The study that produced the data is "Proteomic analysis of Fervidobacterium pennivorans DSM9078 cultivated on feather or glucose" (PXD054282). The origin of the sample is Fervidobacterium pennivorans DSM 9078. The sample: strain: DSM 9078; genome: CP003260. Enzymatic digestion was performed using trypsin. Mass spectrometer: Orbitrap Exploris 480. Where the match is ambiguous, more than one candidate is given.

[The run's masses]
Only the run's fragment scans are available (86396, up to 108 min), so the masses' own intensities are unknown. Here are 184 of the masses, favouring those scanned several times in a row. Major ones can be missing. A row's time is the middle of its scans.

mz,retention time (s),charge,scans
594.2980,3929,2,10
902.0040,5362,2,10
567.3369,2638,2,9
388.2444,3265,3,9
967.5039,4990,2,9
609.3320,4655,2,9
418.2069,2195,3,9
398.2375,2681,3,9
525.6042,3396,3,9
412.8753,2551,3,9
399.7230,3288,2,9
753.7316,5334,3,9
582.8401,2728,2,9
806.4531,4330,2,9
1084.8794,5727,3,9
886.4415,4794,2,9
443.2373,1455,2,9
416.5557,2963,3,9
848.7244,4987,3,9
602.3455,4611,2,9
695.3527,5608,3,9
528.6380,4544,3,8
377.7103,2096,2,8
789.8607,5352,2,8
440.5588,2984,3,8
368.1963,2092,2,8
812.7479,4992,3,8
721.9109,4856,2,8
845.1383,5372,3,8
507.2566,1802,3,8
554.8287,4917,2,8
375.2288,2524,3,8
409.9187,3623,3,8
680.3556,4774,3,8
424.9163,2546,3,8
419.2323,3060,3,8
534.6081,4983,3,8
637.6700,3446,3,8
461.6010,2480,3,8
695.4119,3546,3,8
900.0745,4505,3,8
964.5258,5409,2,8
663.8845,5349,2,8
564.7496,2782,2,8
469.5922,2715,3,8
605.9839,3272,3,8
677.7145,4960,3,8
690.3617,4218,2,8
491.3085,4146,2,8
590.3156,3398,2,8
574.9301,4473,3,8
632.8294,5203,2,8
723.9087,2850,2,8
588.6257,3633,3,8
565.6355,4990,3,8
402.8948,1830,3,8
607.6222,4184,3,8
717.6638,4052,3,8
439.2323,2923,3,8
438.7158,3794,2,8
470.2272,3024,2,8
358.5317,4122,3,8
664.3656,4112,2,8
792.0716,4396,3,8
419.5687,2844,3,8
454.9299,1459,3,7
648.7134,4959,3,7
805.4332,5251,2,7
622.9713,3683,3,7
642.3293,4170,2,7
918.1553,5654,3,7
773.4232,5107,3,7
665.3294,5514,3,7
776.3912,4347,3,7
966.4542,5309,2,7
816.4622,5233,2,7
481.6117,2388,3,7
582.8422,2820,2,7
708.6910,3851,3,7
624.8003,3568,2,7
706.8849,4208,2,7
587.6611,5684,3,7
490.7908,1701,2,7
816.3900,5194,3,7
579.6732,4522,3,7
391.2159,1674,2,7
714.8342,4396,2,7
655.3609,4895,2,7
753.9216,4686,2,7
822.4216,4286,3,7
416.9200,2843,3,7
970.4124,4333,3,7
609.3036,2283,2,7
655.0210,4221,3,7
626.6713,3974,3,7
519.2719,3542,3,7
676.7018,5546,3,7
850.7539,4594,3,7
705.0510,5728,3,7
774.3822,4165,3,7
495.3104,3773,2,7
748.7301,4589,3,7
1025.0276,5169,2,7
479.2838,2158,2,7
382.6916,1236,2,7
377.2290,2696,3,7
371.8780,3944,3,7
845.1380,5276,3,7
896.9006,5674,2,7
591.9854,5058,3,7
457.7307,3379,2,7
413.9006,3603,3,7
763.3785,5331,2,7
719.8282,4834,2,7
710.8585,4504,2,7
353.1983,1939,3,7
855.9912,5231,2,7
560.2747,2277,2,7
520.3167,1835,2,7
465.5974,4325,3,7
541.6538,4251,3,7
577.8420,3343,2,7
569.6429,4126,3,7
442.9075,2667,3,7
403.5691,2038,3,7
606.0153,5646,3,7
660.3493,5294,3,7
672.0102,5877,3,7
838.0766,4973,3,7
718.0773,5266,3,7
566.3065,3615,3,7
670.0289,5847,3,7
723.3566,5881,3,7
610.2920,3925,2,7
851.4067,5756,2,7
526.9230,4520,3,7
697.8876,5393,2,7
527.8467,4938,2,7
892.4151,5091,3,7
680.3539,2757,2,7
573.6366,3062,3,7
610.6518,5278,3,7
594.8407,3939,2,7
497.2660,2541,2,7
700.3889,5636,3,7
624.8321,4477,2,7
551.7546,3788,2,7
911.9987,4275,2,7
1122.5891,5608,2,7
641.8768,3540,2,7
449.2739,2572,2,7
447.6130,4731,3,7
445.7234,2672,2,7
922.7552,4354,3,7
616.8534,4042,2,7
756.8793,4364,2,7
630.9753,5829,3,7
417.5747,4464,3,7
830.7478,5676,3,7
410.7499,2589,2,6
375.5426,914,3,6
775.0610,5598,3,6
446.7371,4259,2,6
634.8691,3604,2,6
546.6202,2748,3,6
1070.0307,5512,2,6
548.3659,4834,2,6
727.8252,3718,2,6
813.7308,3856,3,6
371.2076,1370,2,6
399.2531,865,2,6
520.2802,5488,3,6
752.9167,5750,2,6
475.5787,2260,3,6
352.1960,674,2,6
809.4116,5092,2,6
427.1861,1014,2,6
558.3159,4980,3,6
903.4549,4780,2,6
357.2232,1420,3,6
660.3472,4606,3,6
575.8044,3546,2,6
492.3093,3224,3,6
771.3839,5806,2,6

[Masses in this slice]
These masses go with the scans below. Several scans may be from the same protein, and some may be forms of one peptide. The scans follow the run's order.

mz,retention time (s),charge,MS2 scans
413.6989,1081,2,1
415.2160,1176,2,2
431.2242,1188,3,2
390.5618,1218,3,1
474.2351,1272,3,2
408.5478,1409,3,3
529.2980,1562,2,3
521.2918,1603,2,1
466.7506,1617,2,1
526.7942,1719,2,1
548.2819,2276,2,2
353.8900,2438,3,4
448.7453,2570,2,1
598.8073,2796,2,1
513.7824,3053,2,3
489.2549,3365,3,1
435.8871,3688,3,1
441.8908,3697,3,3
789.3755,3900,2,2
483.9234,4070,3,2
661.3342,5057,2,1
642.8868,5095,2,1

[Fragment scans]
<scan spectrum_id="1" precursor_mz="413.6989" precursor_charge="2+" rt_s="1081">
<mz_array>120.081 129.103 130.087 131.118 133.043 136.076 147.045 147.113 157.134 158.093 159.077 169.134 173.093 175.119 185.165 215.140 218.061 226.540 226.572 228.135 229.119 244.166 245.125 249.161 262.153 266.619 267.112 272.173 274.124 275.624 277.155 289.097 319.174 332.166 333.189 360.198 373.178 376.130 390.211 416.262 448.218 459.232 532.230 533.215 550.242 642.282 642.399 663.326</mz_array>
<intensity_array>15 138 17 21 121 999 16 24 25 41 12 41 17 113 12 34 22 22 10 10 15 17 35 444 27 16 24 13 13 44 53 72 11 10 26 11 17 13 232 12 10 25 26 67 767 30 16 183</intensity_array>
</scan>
Peak identities:
175.119  y1 +R
262.153  y2 +S
333.189  y3 +A
390.211  y4 +G
550.242  y5 +C(+57.02)
275.624  y5++
663.326  y6 +L
332.166  y6++
277.155  b2 +YL
158.093  y1-NH3
245.125  y2-NH3
532.230  y5-H2O
533.215  y5-NH3
266.619  y5-H2O++
267.112  y5-NH3++
249.161  a2
159.077  internal-AS
218.061  internal-C(+57.02)G
274.124  internal-LC(+57.02)
289.097  internal-C(+57.02)GA
376.130  internal-C(+57.02)GAS
133.043  imm(C(cam))
136.076  imm(Y)
Suggested sequence: YLC(+57.02)GASR
How sure: confident, 99%
From: Pantothenate synthetase (panC, H9UED8)

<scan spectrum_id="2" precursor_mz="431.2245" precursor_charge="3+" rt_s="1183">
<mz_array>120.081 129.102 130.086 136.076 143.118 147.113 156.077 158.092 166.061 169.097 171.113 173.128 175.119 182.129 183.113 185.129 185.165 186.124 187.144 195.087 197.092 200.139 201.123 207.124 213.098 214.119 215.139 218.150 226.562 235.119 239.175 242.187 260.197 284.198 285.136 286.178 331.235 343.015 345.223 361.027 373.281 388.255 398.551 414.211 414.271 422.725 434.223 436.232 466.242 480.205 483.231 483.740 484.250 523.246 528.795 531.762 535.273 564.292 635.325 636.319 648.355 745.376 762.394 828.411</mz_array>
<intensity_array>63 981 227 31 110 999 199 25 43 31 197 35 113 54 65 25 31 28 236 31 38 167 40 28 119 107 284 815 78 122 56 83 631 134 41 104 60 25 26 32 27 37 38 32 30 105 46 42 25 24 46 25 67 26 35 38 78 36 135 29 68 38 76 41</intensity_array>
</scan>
Peak identities: no assignments
Suggested sequence: unassigned

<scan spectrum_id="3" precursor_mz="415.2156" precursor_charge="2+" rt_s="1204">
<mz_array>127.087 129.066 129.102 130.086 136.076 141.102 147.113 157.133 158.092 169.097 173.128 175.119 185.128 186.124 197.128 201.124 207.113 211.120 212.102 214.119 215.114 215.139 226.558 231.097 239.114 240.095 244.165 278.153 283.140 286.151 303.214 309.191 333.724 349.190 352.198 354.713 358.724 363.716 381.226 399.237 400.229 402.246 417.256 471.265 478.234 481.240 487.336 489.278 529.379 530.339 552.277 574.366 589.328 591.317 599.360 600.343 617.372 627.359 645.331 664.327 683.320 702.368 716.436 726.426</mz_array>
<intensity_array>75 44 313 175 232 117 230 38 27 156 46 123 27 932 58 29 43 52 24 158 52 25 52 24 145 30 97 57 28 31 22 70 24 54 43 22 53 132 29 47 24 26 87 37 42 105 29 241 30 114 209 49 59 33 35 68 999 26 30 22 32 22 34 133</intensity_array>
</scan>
Peak identities:
147.113  y1 +K
278.153  y2 +M
478.234  y4 +AE
591.317  y5 +I
239.114  b2 +HT
352.198  b3 +I
552.277  b5 +AE
683.320  b6 +M
129.102  y1-H2O
130.086  y1-NH3
211.120  a2
Suggested sequence: HTIAEMK
How sure: leaning, 75%
Could also be: HTIEAMK - doubtful, 5%; something else - doubtful, 20%
From: Pantothenate synthetase (panC, H9UED8), if the peptide is right

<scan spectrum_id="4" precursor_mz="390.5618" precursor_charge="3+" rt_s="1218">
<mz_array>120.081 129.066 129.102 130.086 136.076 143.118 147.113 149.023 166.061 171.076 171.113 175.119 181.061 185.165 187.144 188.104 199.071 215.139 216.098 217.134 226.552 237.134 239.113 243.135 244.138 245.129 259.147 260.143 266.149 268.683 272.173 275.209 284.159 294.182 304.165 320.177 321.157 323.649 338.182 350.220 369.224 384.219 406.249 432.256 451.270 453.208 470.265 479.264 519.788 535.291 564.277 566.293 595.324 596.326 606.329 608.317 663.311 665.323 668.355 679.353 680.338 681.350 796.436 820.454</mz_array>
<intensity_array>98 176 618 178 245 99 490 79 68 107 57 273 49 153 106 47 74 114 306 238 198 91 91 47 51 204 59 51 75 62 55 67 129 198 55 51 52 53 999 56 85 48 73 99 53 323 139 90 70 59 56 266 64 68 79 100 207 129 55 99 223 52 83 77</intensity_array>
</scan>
Peak identities:
147.113  y1 +K
275.209  y2 +K
406.249  y3 +M
535.291  y4 +E
606.329  y5 +A
820.454  y7 +TI
479.264  y8++ +H
350.220  b3 +LVH
451.270  b4 +T
129.102  y1-H2O
130.086  y1-NH3
259.147  y4-H2O++
470.265  y8-H2O++
519.788  y9-H2O++
217.134  b4-H2O++
185.165  a2
338.182  internal-VHT
Suggested sequence: LVHTIAEMKK
How sure: confident, 99%
From: Pantothenate synthetase (panC, H9UED8)

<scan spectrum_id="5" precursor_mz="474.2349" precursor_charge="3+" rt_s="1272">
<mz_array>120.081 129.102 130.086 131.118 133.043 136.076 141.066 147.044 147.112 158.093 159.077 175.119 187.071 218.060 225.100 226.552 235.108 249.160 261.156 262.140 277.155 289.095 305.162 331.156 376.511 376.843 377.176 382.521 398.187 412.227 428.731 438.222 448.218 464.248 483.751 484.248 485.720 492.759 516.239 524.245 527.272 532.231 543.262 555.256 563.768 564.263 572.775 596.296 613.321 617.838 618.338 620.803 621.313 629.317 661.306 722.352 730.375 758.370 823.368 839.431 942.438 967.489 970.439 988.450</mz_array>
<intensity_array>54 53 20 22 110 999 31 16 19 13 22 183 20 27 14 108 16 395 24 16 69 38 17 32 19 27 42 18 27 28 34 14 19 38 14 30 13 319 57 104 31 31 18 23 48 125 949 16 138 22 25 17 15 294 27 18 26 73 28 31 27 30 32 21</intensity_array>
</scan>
Relative to scan 1, the neutral mass is about 594.30 Da heavier. The peaks in common include scan 1's b2 and y1. Shifted by that mass, divided by the ion's charge: that scan's y5++ to 572.775 (y10++ here), y6++ to 629.317 (y11++ here).
Peak identities:
175.119  y1 +R
613.321  y5
428.731  y7++ +SR
464.248  y8++ +A
492.759  y9++ +G
572.775  y10++ +C(+57.02)
629.317  y11++ +L
277.155  b2 +YL
158.093  y1-NH3
305.162  y2-NH3
596.296  y5-NH3
839.431  y7-NH3
967.489  y9-NH3
483.751  y9-H2O++
484.248  y9-NH3++
563.768  y10-H2O++
564.263  y10-NH3++
620.803  y11-NH3++
249.160  a2
141.066  internal-AS-H2O
159.077  internal-AS
218.060  internal-C(+57.02)G
289.095  internal-C(+57.02)GA
412.227  internal-ASRP
120.081  imm(F)
133.043  imm(C(cam))
136.076  imm(Y)
Suggested sequence: YLC(+57.02)GASRPGHFR
How sure: confident, 99%
From: Pantothenate synthetase (panC, H9UED8)
Another precursor seems to contribute: TREEIEHFSDR [z=3] - y3 377.176, b4 516.239, y4 524.245, y5 661.306, b6 758.370

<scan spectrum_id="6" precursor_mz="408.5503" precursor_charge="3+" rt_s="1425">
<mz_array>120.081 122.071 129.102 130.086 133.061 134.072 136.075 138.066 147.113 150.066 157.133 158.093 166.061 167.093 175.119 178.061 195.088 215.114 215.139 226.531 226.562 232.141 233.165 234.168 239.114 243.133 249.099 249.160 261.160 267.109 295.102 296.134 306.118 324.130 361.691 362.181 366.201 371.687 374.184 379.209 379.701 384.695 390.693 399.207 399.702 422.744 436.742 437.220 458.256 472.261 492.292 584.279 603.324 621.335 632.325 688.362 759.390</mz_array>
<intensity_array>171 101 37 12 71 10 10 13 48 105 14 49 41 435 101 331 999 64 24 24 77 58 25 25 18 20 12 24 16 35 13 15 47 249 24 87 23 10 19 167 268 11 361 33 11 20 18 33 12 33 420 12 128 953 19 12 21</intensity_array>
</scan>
Peak identities: no assignments
Suggested sequence: unknown

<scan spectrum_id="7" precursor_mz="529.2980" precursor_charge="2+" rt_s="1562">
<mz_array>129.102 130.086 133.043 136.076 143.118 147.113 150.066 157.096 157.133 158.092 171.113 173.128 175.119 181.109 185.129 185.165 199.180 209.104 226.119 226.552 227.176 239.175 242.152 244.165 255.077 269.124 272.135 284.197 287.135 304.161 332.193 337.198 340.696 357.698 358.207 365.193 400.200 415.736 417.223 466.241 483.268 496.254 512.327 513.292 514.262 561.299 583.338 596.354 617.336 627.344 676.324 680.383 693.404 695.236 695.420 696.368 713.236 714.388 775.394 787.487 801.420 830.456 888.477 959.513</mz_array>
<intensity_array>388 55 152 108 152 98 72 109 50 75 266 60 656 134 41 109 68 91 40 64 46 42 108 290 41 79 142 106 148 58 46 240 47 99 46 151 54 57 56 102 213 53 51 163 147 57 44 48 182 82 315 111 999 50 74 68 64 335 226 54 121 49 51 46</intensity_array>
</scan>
Peak identities:
175.119  y1 +R
483.268  y4 +PPN
596.354  y5 +L
693.404  y6 +P
830.456  y7 +H
415.736  y7++
157.096  b2 +GV
365.193  b4 +AH
158.092  y1-NH3
272.135  y2-NH3
466.241  y4-NH3
129.102  a2
337.198  a4
Suggested sequence: GVAHPLPPNR
How sure: confident, 99%
From: ABC-type dipeptide/oligopeptide/nickel transport system, permease component (Ferpe_1460, H9UDD6)

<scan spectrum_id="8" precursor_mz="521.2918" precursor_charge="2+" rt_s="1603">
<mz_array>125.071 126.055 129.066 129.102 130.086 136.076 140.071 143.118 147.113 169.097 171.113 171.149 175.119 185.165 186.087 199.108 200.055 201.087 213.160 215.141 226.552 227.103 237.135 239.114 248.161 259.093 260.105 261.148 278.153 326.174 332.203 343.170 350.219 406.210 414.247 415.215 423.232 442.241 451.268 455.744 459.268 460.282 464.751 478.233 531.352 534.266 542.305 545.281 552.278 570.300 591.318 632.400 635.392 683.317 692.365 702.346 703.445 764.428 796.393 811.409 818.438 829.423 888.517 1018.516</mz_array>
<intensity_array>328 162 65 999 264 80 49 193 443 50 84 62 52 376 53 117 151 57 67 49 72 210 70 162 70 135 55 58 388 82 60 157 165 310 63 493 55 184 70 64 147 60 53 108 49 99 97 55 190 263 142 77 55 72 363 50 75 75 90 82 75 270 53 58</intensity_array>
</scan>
Against scan 4, this peptide measures about 128.09 Da lighter. The peaks in common include scan 4's b3, b4 and y1. Shifted by that mass, divided by the ion's charge: scan 4's y3 to 278.153 (y2 here), y5 to 478.233 (y4 here), y7 to 692.365 (y6 here), y8++ to 415.215 (y7++ here).
Peak identities:
147.113  y1 +K
278.153  y2 +M
478.233  y4 +AE
591.318  y5 +I
692.365  y6 +T
829.423  y7 +H
415.215  y7++
464.751  y8++ +V
213.160  b2 +LV
350.219  b3 +H
451.268  b4 +T
635.392  b6 +IA
764.428  b7 +E
129.102  y1-H2O
130.086  y1-NH3
811.409  y7-H2O
406.210  y7-H2O++
455.744  y8-H2O++
185.165  a2
201.087  internal-AE
215.141  internal-TI
237.135  internal-VH
239.114  internal-HT
423.232  internal-HTIA
Suggested sequence: LVHTIAEMK
How sure: confident, 99%
From: Pantothenate synthetase (panC, H9UED8)

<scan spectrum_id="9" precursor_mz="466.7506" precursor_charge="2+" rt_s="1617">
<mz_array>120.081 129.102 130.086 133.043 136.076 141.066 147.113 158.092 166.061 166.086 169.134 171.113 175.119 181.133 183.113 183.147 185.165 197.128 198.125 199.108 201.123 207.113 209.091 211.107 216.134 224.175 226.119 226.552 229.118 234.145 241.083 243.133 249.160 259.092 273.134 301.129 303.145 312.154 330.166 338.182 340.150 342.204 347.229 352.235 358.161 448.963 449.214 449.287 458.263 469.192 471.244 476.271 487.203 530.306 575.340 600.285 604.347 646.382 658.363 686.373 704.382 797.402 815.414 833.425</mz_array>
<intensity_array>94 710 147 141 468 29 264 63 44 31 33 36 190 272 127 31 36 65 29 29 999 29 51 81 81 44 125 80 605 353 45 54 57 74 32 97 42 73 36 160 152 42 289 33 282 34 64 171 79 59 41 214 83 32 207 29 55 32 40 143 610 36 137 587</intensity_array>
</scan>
Peak identities:
147.113  y1 +K
234.145  y2 +S
347.229  y3 +L
476.271  y4 +E
575.340  y5 +V
704.382  y6 +E
833.425  y7 +E
229.118  b2 +VE
358.161  b3 +E
129.102  y1-H2O
130.086  y1-NH3
216.134  y2-H2O
458.263  y4-H2O
686.373  y6-H2O
815.414  y7-H2O
211.107  b2-H2O
340.150  b3-H2O
201.123  a2
330.166  a3
241.083  internal-EE-H2O
243.133  internal-EL
259.092  internal-EE
342.204  internal-VEL
471.244  internal-EVEL
487.203  internal-EEVE
Suggested sequence: VEEVELSK
How sure: confident, 99%
From: Pantothenate synthetase (panC, H9UED8)

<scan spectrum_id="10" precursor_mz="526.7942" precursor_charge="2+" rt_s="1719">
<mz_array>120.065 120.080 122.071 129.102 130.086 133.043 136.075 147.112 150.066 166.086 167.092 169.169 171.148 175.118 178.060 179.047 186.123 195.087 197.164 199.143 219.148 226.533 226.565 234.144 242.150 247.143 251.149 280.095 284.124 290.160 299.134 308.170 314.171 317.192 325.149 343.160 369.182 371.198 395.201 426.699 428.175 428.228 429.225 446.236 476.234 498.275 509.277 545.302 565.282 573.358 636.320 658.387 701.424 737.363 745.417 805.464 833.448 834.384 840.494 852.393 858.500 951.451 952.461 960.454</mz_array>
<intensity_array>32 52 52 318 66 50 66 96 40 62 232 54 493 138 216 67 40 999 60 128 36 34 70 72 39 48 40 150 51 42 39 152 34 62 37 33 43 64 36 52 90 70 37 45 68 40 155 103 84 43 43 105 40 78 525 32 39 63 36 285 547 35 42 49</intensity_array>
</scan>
Peak identities:
175.118  y1 +R
317.192  y3 +AA
446.236  y4 +E
545.302  y5 +V
658.387  y6 +L
745.417  y7 +S
858.500  y8 +L
195.087  b2 +GH
308.170  b3 +L
395.201  b4 +S
428.228  y4-H2O
840.494  y8-H2O
290.160  b3-H2O
167.092  a2
251.149  internal-HL
Suggested sequence: GHLSLVEAAR
How sure: confident, 99%
From: Pantothenate synthetase (panC, H9UED8)

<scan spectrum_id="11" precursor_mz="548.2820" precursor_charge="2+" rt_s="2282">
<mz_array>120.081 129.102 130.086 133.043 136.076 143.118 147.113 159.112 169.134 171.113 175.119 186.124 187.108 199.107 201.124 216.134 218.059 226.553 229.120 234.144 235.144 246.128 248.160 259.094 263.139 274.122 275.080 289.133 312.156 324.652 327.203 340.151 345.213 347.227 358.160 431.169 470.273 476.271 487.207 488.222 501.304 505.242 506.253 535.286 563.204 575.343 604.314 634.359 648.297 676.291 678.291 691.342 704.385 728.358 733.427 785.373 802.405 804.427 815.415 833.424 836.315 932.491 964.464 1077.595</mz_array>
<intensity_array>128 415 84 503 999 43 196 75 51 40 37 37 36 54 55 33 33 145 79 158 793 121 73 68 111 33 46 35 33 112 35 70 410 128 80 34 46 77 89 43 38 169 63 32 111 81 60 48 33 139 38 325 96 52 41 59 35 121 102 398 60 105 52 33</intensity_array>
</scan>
Relative to scan 9, this peptide measures about 163.06 Da heavier. Recurring here: scan 9's y1, y2, y3, y4, y5, y6 and y7.
Peak identities:
147.113  y1 +K
234.144  y2 +S
347.227  y3 +L
476.271  y4 +E
575.343  y5 +V
704.385  y6 +E
833.424  y7 +E
932.491  y8 +V
263.139  b2 +YV
129.102  y1-H2O
130.086  y1-NH3
216.134  y2-H2O
815.415  y7-H2O
235.144  a2
201.124  internal-LS
229.120  internal-VE
259.094  internal-EE
340.151  internal-VEE-H2O
358.160  internal-VEE
136.076  imm(Y)
Suggested sequence: YVEEVELSK
How sure: confident, 99%
From: Pantothenate synthetase (panC, H9UED8)

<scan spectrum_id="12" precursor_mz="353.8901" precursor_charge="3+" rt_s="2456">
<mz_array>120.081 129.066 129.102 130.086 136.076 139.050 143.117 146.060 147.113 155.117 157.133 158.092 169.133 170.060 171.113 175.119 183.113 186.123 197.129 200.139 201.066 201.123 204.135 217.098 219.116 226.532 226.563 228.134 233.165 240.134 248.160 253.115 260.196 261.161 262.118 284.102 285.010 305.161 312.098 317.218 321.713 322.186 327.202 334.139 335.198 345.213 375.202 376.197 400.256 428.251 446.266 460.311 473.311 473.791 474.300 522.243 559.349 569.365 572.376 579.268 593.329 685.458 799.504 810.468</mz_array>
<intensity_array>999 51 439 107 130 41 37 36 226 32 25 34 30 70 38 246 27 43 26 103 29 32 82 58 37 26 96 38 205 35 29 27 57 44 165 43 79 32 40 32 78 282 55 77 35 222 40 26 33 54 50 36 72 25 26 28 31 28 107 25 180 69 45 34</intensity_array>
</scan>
Peak identities:
147.113  y1 +K
248.160  y2 +T
345.213  y3 +P
473.311  y4 +K
572.376  y5 +V
685.458  y6 +I
799.504  y7 +N
400.256  y7++
473.791  y8++ +F
261.161  b2 +LF
375.202  b3 +N
129.102  y1-H2O
130.086  y1-NH3
327.202  y3-H2O
233.165  a2
200.139  internal-NI-CO
228.134  internal-NI
262.118  internal-FN
120.081  imm(F)
Suggested sequence: LFNIVKPTK
How sure: confident, 99%
From: Pantothenate synthetase (panC, H9UED8)

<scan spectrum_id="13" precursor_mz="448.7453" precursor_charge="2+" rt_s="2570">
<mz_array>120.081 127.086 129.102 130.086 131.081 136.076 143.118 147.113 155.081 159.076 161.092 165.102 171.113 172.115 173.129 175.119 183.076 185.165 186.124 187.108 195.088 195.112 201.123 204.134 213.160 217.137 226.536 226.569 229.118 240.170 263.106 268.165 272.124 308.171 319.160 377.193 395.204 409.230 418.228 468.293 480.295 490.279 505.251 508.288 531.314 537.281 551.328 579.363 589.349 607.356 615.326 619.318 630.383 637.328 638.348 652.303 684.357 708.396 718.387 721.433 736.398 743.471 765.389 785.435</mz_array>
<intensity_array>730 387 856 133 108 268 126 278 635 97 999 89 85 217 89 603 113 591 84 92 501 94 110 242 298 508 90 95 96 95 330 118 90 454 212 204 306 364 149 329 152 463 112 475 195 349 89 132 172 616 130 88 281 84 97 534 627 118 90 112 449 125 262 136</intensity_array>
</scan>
Relative to scan 10, this peptide measures about 156.10 Da lighter. Shared peaks include that scan's b2, b3 and b4. Shifted by that mass: scan 10's y3 to 161.092 (y2 here).
Peak identities:
161.092  y2 +AA
195.088  b2 +GH
308.171  b3 +L
395.204  b4 +S
508.288  b5 +L
607.356  b6 +V
736.398  b7 +E
272.124  y3-H2O
377.193  b4-H2O
490.279  b5-H2O
589.349  b6-H2O
718.387  b7-H2O
480.295  a5
579.363  a6
Suggested sequence: GHLSLVEAA
How sure: confident, 99%
From: Pantothenate synthetase (panC, H9UED8)

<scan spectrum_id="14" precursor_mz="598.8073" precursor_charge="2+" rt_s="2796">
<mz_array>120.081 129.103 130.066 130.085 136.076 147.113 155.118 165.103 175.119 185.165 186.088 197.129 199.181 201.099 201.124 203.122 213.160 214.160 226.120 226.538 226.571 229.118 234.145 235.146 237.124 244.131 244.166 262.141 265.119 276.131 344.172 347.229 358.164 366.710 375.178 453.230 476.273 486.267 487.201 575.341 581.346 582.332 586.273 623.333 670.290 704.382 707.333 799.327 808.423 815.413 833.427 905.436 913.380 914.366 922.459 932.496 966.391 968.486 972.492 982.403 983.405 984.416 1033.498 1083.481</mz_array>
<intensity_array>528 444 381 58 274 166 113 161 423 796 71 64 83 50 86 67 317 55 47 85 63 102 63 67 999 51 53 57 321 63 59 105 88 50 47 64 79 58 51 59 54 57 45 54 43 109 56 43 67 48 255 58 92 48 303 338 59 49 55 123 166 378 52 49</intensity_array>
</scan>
Compared with scan 11, this peptide measures about 101.05 Da heavier. The peaks in common include that scan's y1, y2, y3, y4, y5, y6, y7 and y8.
Peak identities:
147.113  y1 +K
234.145  y2 +S
347.229  y3 +L
476.273  y4 +E
575.341  y5 +V
704.382  y6 +E
833.427  y7 +E
932.496  y8 +V
265.119  b2 +TY
129.103  y1-H2O
130.085  y1-NH3
815.413  y7-H2O
237.124  a2
358.164  internal-VEE
487.201  internal-EEVE
136.076  imm(Y)
Suggested sequence: TYVEEVELSK
How sure: confident, 99%
From: Pantothenate synthetase (panC, H9UED8)

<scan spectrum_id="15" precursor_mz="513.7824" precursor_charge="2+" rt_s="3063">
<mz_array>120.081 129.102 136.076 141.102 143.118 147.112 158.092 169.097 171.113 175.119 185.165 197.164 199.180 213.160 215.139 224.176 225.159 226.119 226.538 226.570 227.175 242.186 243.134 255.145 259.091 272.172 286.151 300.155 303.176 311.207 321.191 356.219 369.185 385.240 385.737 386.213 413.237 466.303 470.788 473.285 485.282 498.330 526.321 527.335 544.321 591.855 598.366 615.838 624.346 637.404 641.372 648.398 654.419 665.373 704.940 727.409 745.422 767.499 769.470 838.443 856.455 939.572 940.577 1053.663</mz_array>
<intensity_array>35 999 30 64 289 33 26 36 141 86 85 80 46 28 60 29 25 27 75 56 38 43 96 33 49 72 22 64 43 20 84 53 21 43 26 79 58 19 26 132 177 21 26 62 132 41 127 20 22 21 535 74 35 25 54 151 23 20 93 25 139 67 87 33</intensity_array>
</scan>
Peak identities:
175.119  y1 +R
272.172  y2 +P
386.213  y3 +N
485.282  y4 +V
598.366  y5 +I
727.409  y6 +E
856.455  y7 +E
171.113  b2 +GL
300.155  b3 +E
158.092  y1-NH3
255.145  y2-NH3
369.185  y3-NH3
838.443  y7-H2O
143.118  a2
Suggested sequence: GLEEIVNPR
How sure: confident, 99%
From: ABC-type dipeptide/oligopeptide/nickel transport system, permease component (Ferpe_1460, H9UDD6)
Another precursor seems to contribute: KLLEIGIKPAGLGAR [z=3] - b2 242.186, y3 303.176, y5 473.285, y6 544.321, y7 641.372, b6 654.419, b7 767.499, y8 769.470, y10 939.572

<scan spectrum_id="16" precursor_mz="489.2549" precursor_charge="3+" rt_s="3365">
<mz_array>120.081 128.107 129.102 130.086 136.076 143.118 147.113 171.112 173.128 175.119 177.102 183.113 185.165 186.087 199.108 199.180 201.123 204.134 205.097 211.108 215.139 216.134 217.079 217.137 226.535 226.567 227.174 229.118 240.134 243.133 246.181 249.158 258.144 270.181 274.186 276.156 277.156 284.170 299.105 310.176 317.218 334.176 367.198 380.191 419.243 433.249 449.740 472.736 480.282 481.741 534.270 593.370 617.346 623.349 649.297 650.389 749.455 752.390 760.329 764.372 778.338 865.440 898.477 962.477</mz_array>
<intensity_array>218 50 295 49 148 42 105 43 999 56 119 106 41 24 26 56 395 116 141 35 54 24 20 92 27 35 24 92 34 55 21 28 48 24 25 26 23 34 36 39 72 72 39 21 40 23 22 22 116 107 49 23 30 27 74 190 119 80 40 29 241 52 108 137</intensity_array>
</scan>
Peak identities:
147.113  y1 +K
284.170  y2 +H
617.346  y5 +GYL
764.372  y6 +M(+15.99)
962.477  y8 +PT
481.741  y8++
201.123  b2 +SI
258.144  b3 +G
129.102  y1-H2O
130.086  y1-NH3
898.477  y8-CH4SO
449.740  y8-CH4SO++
472.736  y8-H2O++
183.113  b2-H2O
240.134  b3-H2O
173.128  a2
143.118  internal-IG-CO
171.112  internal-IG
177.102  internal-GF-CO
199.108  internal-PT
205.097  internal-GF
249.158  internal-YL-CO
277.156  internal-YL
334.176  internal-GYL
120.081  imm(F)
136.076  imm(Y)
Suggested sequence: SIGFVPTM(+15.99)GYLHK
How sure: confident, 99%
From: Pantothenate synthetase (panC, H9UED8)

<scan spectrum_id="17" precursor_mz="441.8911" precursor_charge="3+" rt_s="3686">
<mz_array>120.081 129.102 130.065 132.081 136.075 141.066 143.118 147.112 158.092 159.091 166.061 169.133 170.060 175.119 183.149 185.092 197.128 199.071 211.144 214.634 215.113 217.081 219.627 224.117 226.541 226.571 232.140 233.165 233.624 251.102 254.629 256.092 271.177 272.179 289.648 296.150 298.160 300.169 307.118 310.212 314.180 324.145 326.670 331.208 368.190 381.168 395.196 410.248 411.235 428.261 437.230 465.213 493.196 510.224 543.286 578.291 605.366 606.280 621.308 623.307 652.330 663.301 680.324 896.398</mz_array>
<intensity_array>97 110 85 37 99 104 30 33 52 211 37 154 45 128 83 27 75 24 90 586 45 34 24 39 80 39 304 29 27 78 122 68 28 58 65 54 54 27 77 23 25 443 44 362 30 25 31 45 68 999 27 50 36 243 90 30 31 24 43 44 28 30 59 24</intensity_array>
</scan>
Peak identities:
175.119  y1 +R
232.140  y2 +G
331.208  y3 +V
428.261  y4 +P
214.634  y4++
543.286  y5 +D
324.145  b2 +WH
510.224  b3 +W
623.307  b4 +L
680.324  b5 +G
896.398  b7 +TD
158.092  y1-NH3
215.113  y2-NH3
314.180  y3-NH3
410.248  y4-H2O
411.235  y4-NH3
296.150  a2
652.330  a5
169.133  internal-PV-CO
197.128  internal-PV
199.071  internal-TD-H2O
217.081  internal-TD
300.169  internal-WL
437.230  internal-HWL
159.091  imm(W)
Suggested sequence: WHWLGTDPVGR
How sure: confident, 99%
From: ABC-type dipeptide/oligopeptide/nickel transport system, permease component (Ferpe_1460, H9UDD6)

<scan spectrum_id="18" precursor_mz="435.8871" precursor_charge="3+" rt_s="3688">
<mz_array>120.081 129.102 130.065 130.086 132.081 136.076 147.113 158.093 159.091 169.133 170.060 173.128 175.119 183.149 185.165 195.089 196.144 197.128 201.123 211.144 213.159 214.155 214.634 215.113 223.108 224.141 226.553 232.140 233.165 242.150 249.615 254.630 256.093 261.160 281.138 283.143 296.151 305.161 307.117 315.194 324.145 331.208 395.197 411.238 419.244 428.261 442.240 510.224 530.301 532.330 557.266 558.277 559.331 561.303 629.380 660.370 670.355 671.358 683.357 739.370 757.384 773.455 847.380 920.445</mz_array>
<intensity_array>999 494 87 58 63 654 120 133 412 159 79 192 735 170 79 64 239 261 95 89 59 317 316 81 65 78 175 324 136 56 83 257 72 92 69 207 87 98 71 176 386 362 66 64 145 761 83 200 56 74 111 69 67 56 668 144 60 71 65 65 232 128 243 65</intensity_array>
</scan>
Relative to scan 17, the neutral mass is about 18.01 Da lighter. The peaks in common include scan 17's b2, b3, y1, y2, y3, y4 and y4++.
Peak identities:
175.119  y1 +R
232.140  y2 +G
331.208  y3 +V
428.261  y4 +P
214.634  y4++
324.145  b2 +WH
510.224  b3 +W
158.093  y1-NH3
215.113  y2-NH3
411.238  y4-NH3
557.266  b10-H2O++
296.151  a2
256.093  internal-GT(-18.01)D
159.091  imm(W)
Suggested sequence: WHWLGT(-18.01)DPVGR
How sure: tentative, 50%
Could also be: WHWLGTD(-18.01)PVGR - doubtful, 35%
From: ABC-type dipeptide/oligopeptide/nickel transport system, permease component (Ferpe_1460, H9UDD6)

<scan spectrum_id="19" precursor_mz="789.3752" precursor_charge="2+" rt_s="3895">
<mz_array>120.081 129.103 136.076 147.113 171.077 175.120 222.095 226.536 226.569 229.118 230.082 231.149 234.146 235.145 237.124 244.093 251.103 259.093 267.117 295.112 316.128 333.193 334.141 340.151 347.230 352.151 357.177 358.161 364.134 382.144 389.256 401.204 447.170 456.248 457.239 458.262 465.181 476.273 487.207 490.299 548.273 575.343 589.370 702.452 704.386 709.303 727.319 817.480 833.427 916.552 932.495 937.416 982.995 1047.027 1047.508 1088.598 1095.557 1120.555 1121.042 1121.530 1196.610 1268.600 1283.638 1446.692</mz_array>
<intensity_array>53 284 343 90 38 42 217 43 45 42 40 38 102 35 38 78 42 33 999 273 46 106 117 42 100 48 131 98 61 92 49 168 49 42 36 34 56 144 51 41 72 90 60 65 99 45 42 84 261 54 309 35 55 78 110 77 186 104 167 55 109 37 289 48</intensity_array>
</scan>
Against scan 14, this peptide measures about 381.14 Da heavier. The peaks in common include that scan's y1, y2, y3, y4, y5, y6, y7 and y8.
Peak identities:
147.113  y1 +K
234.146  y2 +S
347.230  y3 +L
476.273  y4 +E
575.343  y5 +V
704.386  y6 +E
833.427  y7 +E
932.495  y8 +V
1095.557  y9 +Y
1196.610  y10 +T
1283.638  y11 +S
1446.692  y12 +Y
295.112  b2 +MY
382.144  b3 +S
129.103  y1-H2O
458.262  y4-H2O
364.134  b3-H2O
465.181  b4-H2O
727.319  b6-H2O
267.117  a2
229.118  internal-VE
251.103  internal-YS
259.093  internal-EE
334.141  internal-YST-H2O
340.151  internal-VEE-H2O
352.151  internal-YST
358.161  internal-VEE
487.207  internal-EEVE
136.076  imm(Y)
Suggested sequence: MYSTYVEEVELSK
How sure: confident, 99%
From: Pantothenate synthetase (panC, H9UED8)

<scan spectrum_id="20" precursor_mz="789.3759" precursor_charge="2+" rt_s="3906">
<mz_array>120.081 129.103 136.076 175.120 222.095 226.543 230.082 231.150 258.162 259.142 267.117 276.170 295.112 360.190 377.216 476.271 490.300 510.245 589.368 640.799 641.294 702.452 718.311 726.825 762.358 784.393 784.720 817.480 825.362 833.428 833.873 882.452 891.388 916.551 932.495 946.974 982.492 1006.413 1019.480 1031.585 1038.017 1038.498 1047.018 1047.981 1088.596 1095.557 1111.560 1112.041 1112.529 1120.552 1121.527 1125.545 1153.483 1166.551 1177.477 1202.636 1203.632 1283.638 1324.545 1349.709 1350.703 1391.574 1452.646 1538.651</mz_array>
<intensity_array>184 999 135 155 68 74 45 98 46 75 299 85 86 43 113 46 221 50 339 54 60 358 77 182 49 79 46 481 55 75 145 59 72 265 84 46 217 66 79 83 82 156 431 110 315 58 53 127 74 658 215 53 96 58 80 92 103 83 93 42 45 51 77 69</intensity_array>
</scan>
Same precursor as scan 19 and at about the same time. Recurring here: scan 19's b2, y4, y7, y8, y9 and y11.
Peak identities:
476.271  y4
833.428  y7 +EEV
932.495  y8 +V
1095.557  y9 +Y
1283.638  y11 +ST
295.112  b2 +MY
129.103  y1-H2O
267.117  a2
136.076  imm(Y)
Suggested sequence: MYSTYVEEVELSK
How sure: leaning, 75%
Could also be: something else - doubtful, 25%
From: Pantothenate synthetase (panC, H9UED8), if the peptide is right

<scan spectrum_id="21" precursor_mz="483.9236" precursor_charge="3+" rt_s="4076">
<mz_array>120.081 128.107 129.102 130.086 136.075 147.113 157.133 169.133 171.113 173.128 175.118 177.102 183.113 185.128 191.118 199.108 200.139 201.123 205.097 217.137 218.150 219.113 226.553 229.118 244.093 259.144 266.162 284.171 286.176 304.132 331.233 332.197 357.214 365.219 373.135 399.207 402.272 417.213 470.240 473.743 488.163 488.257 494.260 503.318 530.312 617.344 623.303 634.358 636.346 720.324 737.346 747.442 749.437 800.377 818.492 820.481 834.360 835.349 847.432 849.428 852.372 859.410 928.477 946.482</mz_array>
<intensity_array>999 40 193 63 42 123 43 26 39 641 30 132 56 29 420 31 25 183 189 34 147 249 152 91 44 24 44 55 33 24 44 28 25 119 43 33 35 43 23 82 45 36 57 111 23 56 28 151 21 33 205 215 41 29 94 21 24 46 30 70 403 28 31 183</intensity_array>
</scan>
Compared with scan 16, the neutral mass is about 15.99 Da lighter. The peaks in common include that scan's b2, y1, y2 and y5. Shifted by that mass, divided by the ion's charge: that scan's y8 to 946.482, y8++ to 473.743.
Peak identities:
147.113  y1 +K
284.171  y2 +H
617.344  y5 +GYL
849.428  y7 +TM
946.482  y8 +P
473.743  y8++
201.123  b2 +SI
129.102  y1-H2O
130.086  y1-NH3
266.162  y2-H2O
928.477  y8-H2O
183.113  b2-H2O
173.128  a2
120.081  imm(F)
136.075  imm(Y)
Suggested sequence: SIGFVPTMGYLHK
How sure: confident, 99%
From: Pantothenate synthetase (panC, H9UED8)
Another precursor seems to contribute: FALMTAIAK [z=2] - y2 218.150, b2 219.113, y3 331.233, b3 332.197, y4 402.272, y5 503.318, y6 634.358, y7 747.442

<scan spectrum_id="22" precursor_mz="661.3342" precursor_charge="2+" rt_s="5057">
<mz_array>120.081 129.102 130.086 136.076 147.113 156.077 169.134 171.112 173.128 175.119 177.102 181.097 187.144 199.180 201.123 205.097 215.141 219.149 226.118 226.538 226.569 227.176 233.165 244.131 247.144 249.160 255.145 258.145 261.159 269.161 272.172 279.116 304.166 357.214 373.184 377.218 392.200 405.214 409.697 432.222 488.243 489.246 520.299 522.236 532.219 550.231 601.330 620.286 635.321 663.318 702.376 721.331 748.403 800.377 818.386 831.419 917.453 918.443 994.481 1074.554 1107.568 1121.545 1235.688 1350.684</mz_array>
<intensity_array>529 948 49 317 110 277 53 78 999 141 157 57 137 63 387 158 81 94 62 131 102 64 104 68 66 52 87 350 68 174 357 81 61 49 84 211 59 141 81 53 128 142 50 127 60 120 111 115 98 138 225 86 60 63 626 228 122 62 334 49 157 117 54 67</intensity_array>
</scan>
Against scan 21, the neutral mass is about 128.10 Da lighter. Recurring here: that scan's b2. Moved by the same mass, divided by the ion's charge: scan 21's y2 to 156.077 (y1 here), y5 to 489.246 (y4 here), y7 to 721.331 (y6 here), y8 to 818.386 (y7 here), y8++ to 409.697 (y7++ here).
Peak identities:
156.077  y1 +H
269.161  y2 +L
432.222  y3 +Y
489.246  y4 +G
620.286  y5 +M
721.331  y6 +T
818.386  y7 +P
409.697  y7++
917.453  y8 +V
1121.545  y10 +GF
201.123  b2 +SI
258.145  b3 +G
405.214  b4 +F
601.330  b6 +VP
702.376  b7 +T
800.377  y7-H2O
173.128  a2
377.218  a4
171.112  internal-IG
177.102  internal-GF-CO
205.097  internal-GF
219.149  internal-FV-CO
247.144  internal-FV
304.166  internal-GFV
550.231  internal-PTMGY
663.318  internal-PTMGYL
120.081  imm(F)
136.076  imm(Y)
Suggested sequence: SIGFVPTMGYLH
How sure: confident, 99%
From: Pantothenate synthetase (panC, H9UED8)

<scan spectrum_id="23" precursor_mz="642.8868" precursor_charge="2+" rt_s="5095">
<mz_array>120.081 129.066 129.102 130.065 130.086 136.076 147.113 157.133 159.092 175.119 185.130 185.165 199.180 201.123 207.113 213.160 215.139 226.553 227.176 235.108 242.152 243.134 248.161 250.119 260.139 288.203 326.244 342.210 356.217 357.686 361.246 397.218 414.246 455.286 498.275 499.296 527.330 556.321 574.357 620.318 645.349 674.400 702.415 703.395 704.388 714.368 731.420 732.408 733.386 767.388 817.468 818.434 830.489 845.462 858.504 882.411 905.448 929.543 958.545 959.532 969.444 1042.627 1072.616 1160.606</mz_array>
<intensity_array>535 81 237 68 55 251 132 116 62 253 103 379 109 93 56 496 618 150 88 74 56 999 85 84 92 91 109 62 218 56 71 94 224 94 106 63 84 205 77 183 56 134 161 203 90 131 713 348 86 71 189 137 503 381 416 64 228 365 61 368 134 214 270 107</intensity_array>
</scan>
Peak identities:
147.113  y1 +K
830.489  y6
929.543  y7 +V
1042.627  y8 +I
243.134  b2 +LE
356.217  b3 +I
455.286  b4 +V
129.102  y1-H2O
130.086  y1-NH3
215.139  a2
326.244  internal-IVL
159.092  imm(W)
Suggested sequence: LEIVLRWDLK
How sure: fairly confident, 90%
From: Uncharacterized protein (Ferpe_1549, H9UDM3)
Another precursor seems to contribute: NRLNFSLLSDFGGM(+15.99)IAR [z=3] - y1 175.119, b4 498.275, y6 620.318, b5 645.349, y7 767.388, b7 845.462, y8 882.411, b8 958.545, y9 969.444, b10 1160.606

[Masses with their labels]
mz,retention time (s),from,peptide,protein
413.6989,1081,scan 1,YLC(+57.02)GASR,panC
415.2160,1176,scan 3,HTIAEMK (uncertain),"panC, if the peptide is right"
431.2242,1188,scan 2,no label,-
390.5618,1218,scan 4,LVHTIAEMKK,panC
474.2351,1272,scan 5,YLC(+57.02)GASRPGHFR,panC
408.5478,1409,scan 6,no label,-
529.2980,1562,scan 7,GVAHPLPPNR,"ABC-type dipeptide/oligopeptide/nickel transport system, permease component (H9UDD6)"
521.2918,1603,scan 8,LVHTIAEMK,panC
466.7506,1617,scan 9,VEEVELSK,panC
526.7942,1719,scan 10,GHLSLVEAAR,panC
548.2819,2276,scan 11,YVEEVELSK,panC
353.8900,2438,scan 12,LFNIVKPTK,panC
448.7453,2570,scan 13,GHLSLVEAA,panC
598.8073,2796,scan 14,TYVEEVELSK,panC
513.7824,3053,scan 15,GLEEIVNPR,"ABC-type dipeptide/oligopeptide/nickel transport system, permease component (H9UDD6)"
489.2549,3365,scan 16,SIGFVPTM(+15.99)GYLHK,panC
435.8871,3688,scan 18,WHWLGT(-18.01)DPVGR (site uncertain),"ABC-type dipeptide/oligopeptide/nickel transport system, permease component (H9UDD6)"
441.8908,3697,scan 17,WHWLGTDPVGR,"ABC-type dipeptide/oligopeptide/nickel transport system, permease component (H9UDD6)"
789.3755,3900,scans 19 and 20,MYSTYVEEVELSK,panC
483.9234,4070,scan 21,SIGFVPTMGYLHK,panC
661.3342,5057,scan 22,SIGFVPTMGYLH,panC
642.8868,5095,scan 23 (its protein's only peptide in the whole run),LEIVLRWDLK,Uncharacterized protein (H9UDM3) (rests on one peptide)

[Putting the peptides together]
- Scans 1, 4, 5, 8, 9, 10, 11, 12, 13, 14, 16, 19, 21 and 22: 13 peptides of Pantothenate synthetase (panC, H9UED8). These scans cover residues 3-12, 23-45, 102-126 and 135-143 of its 280 residues. Scans 3 and 20 may belong here too.
- Scans 7, 15, 17 and 18: 3 peptides of ABC-type dipeptide/oligopeptide/nickel transport system, permease component (Ferpe_1460, H9UDD6). These scans cover residues 589-609 and 816-824 of its 828 residues.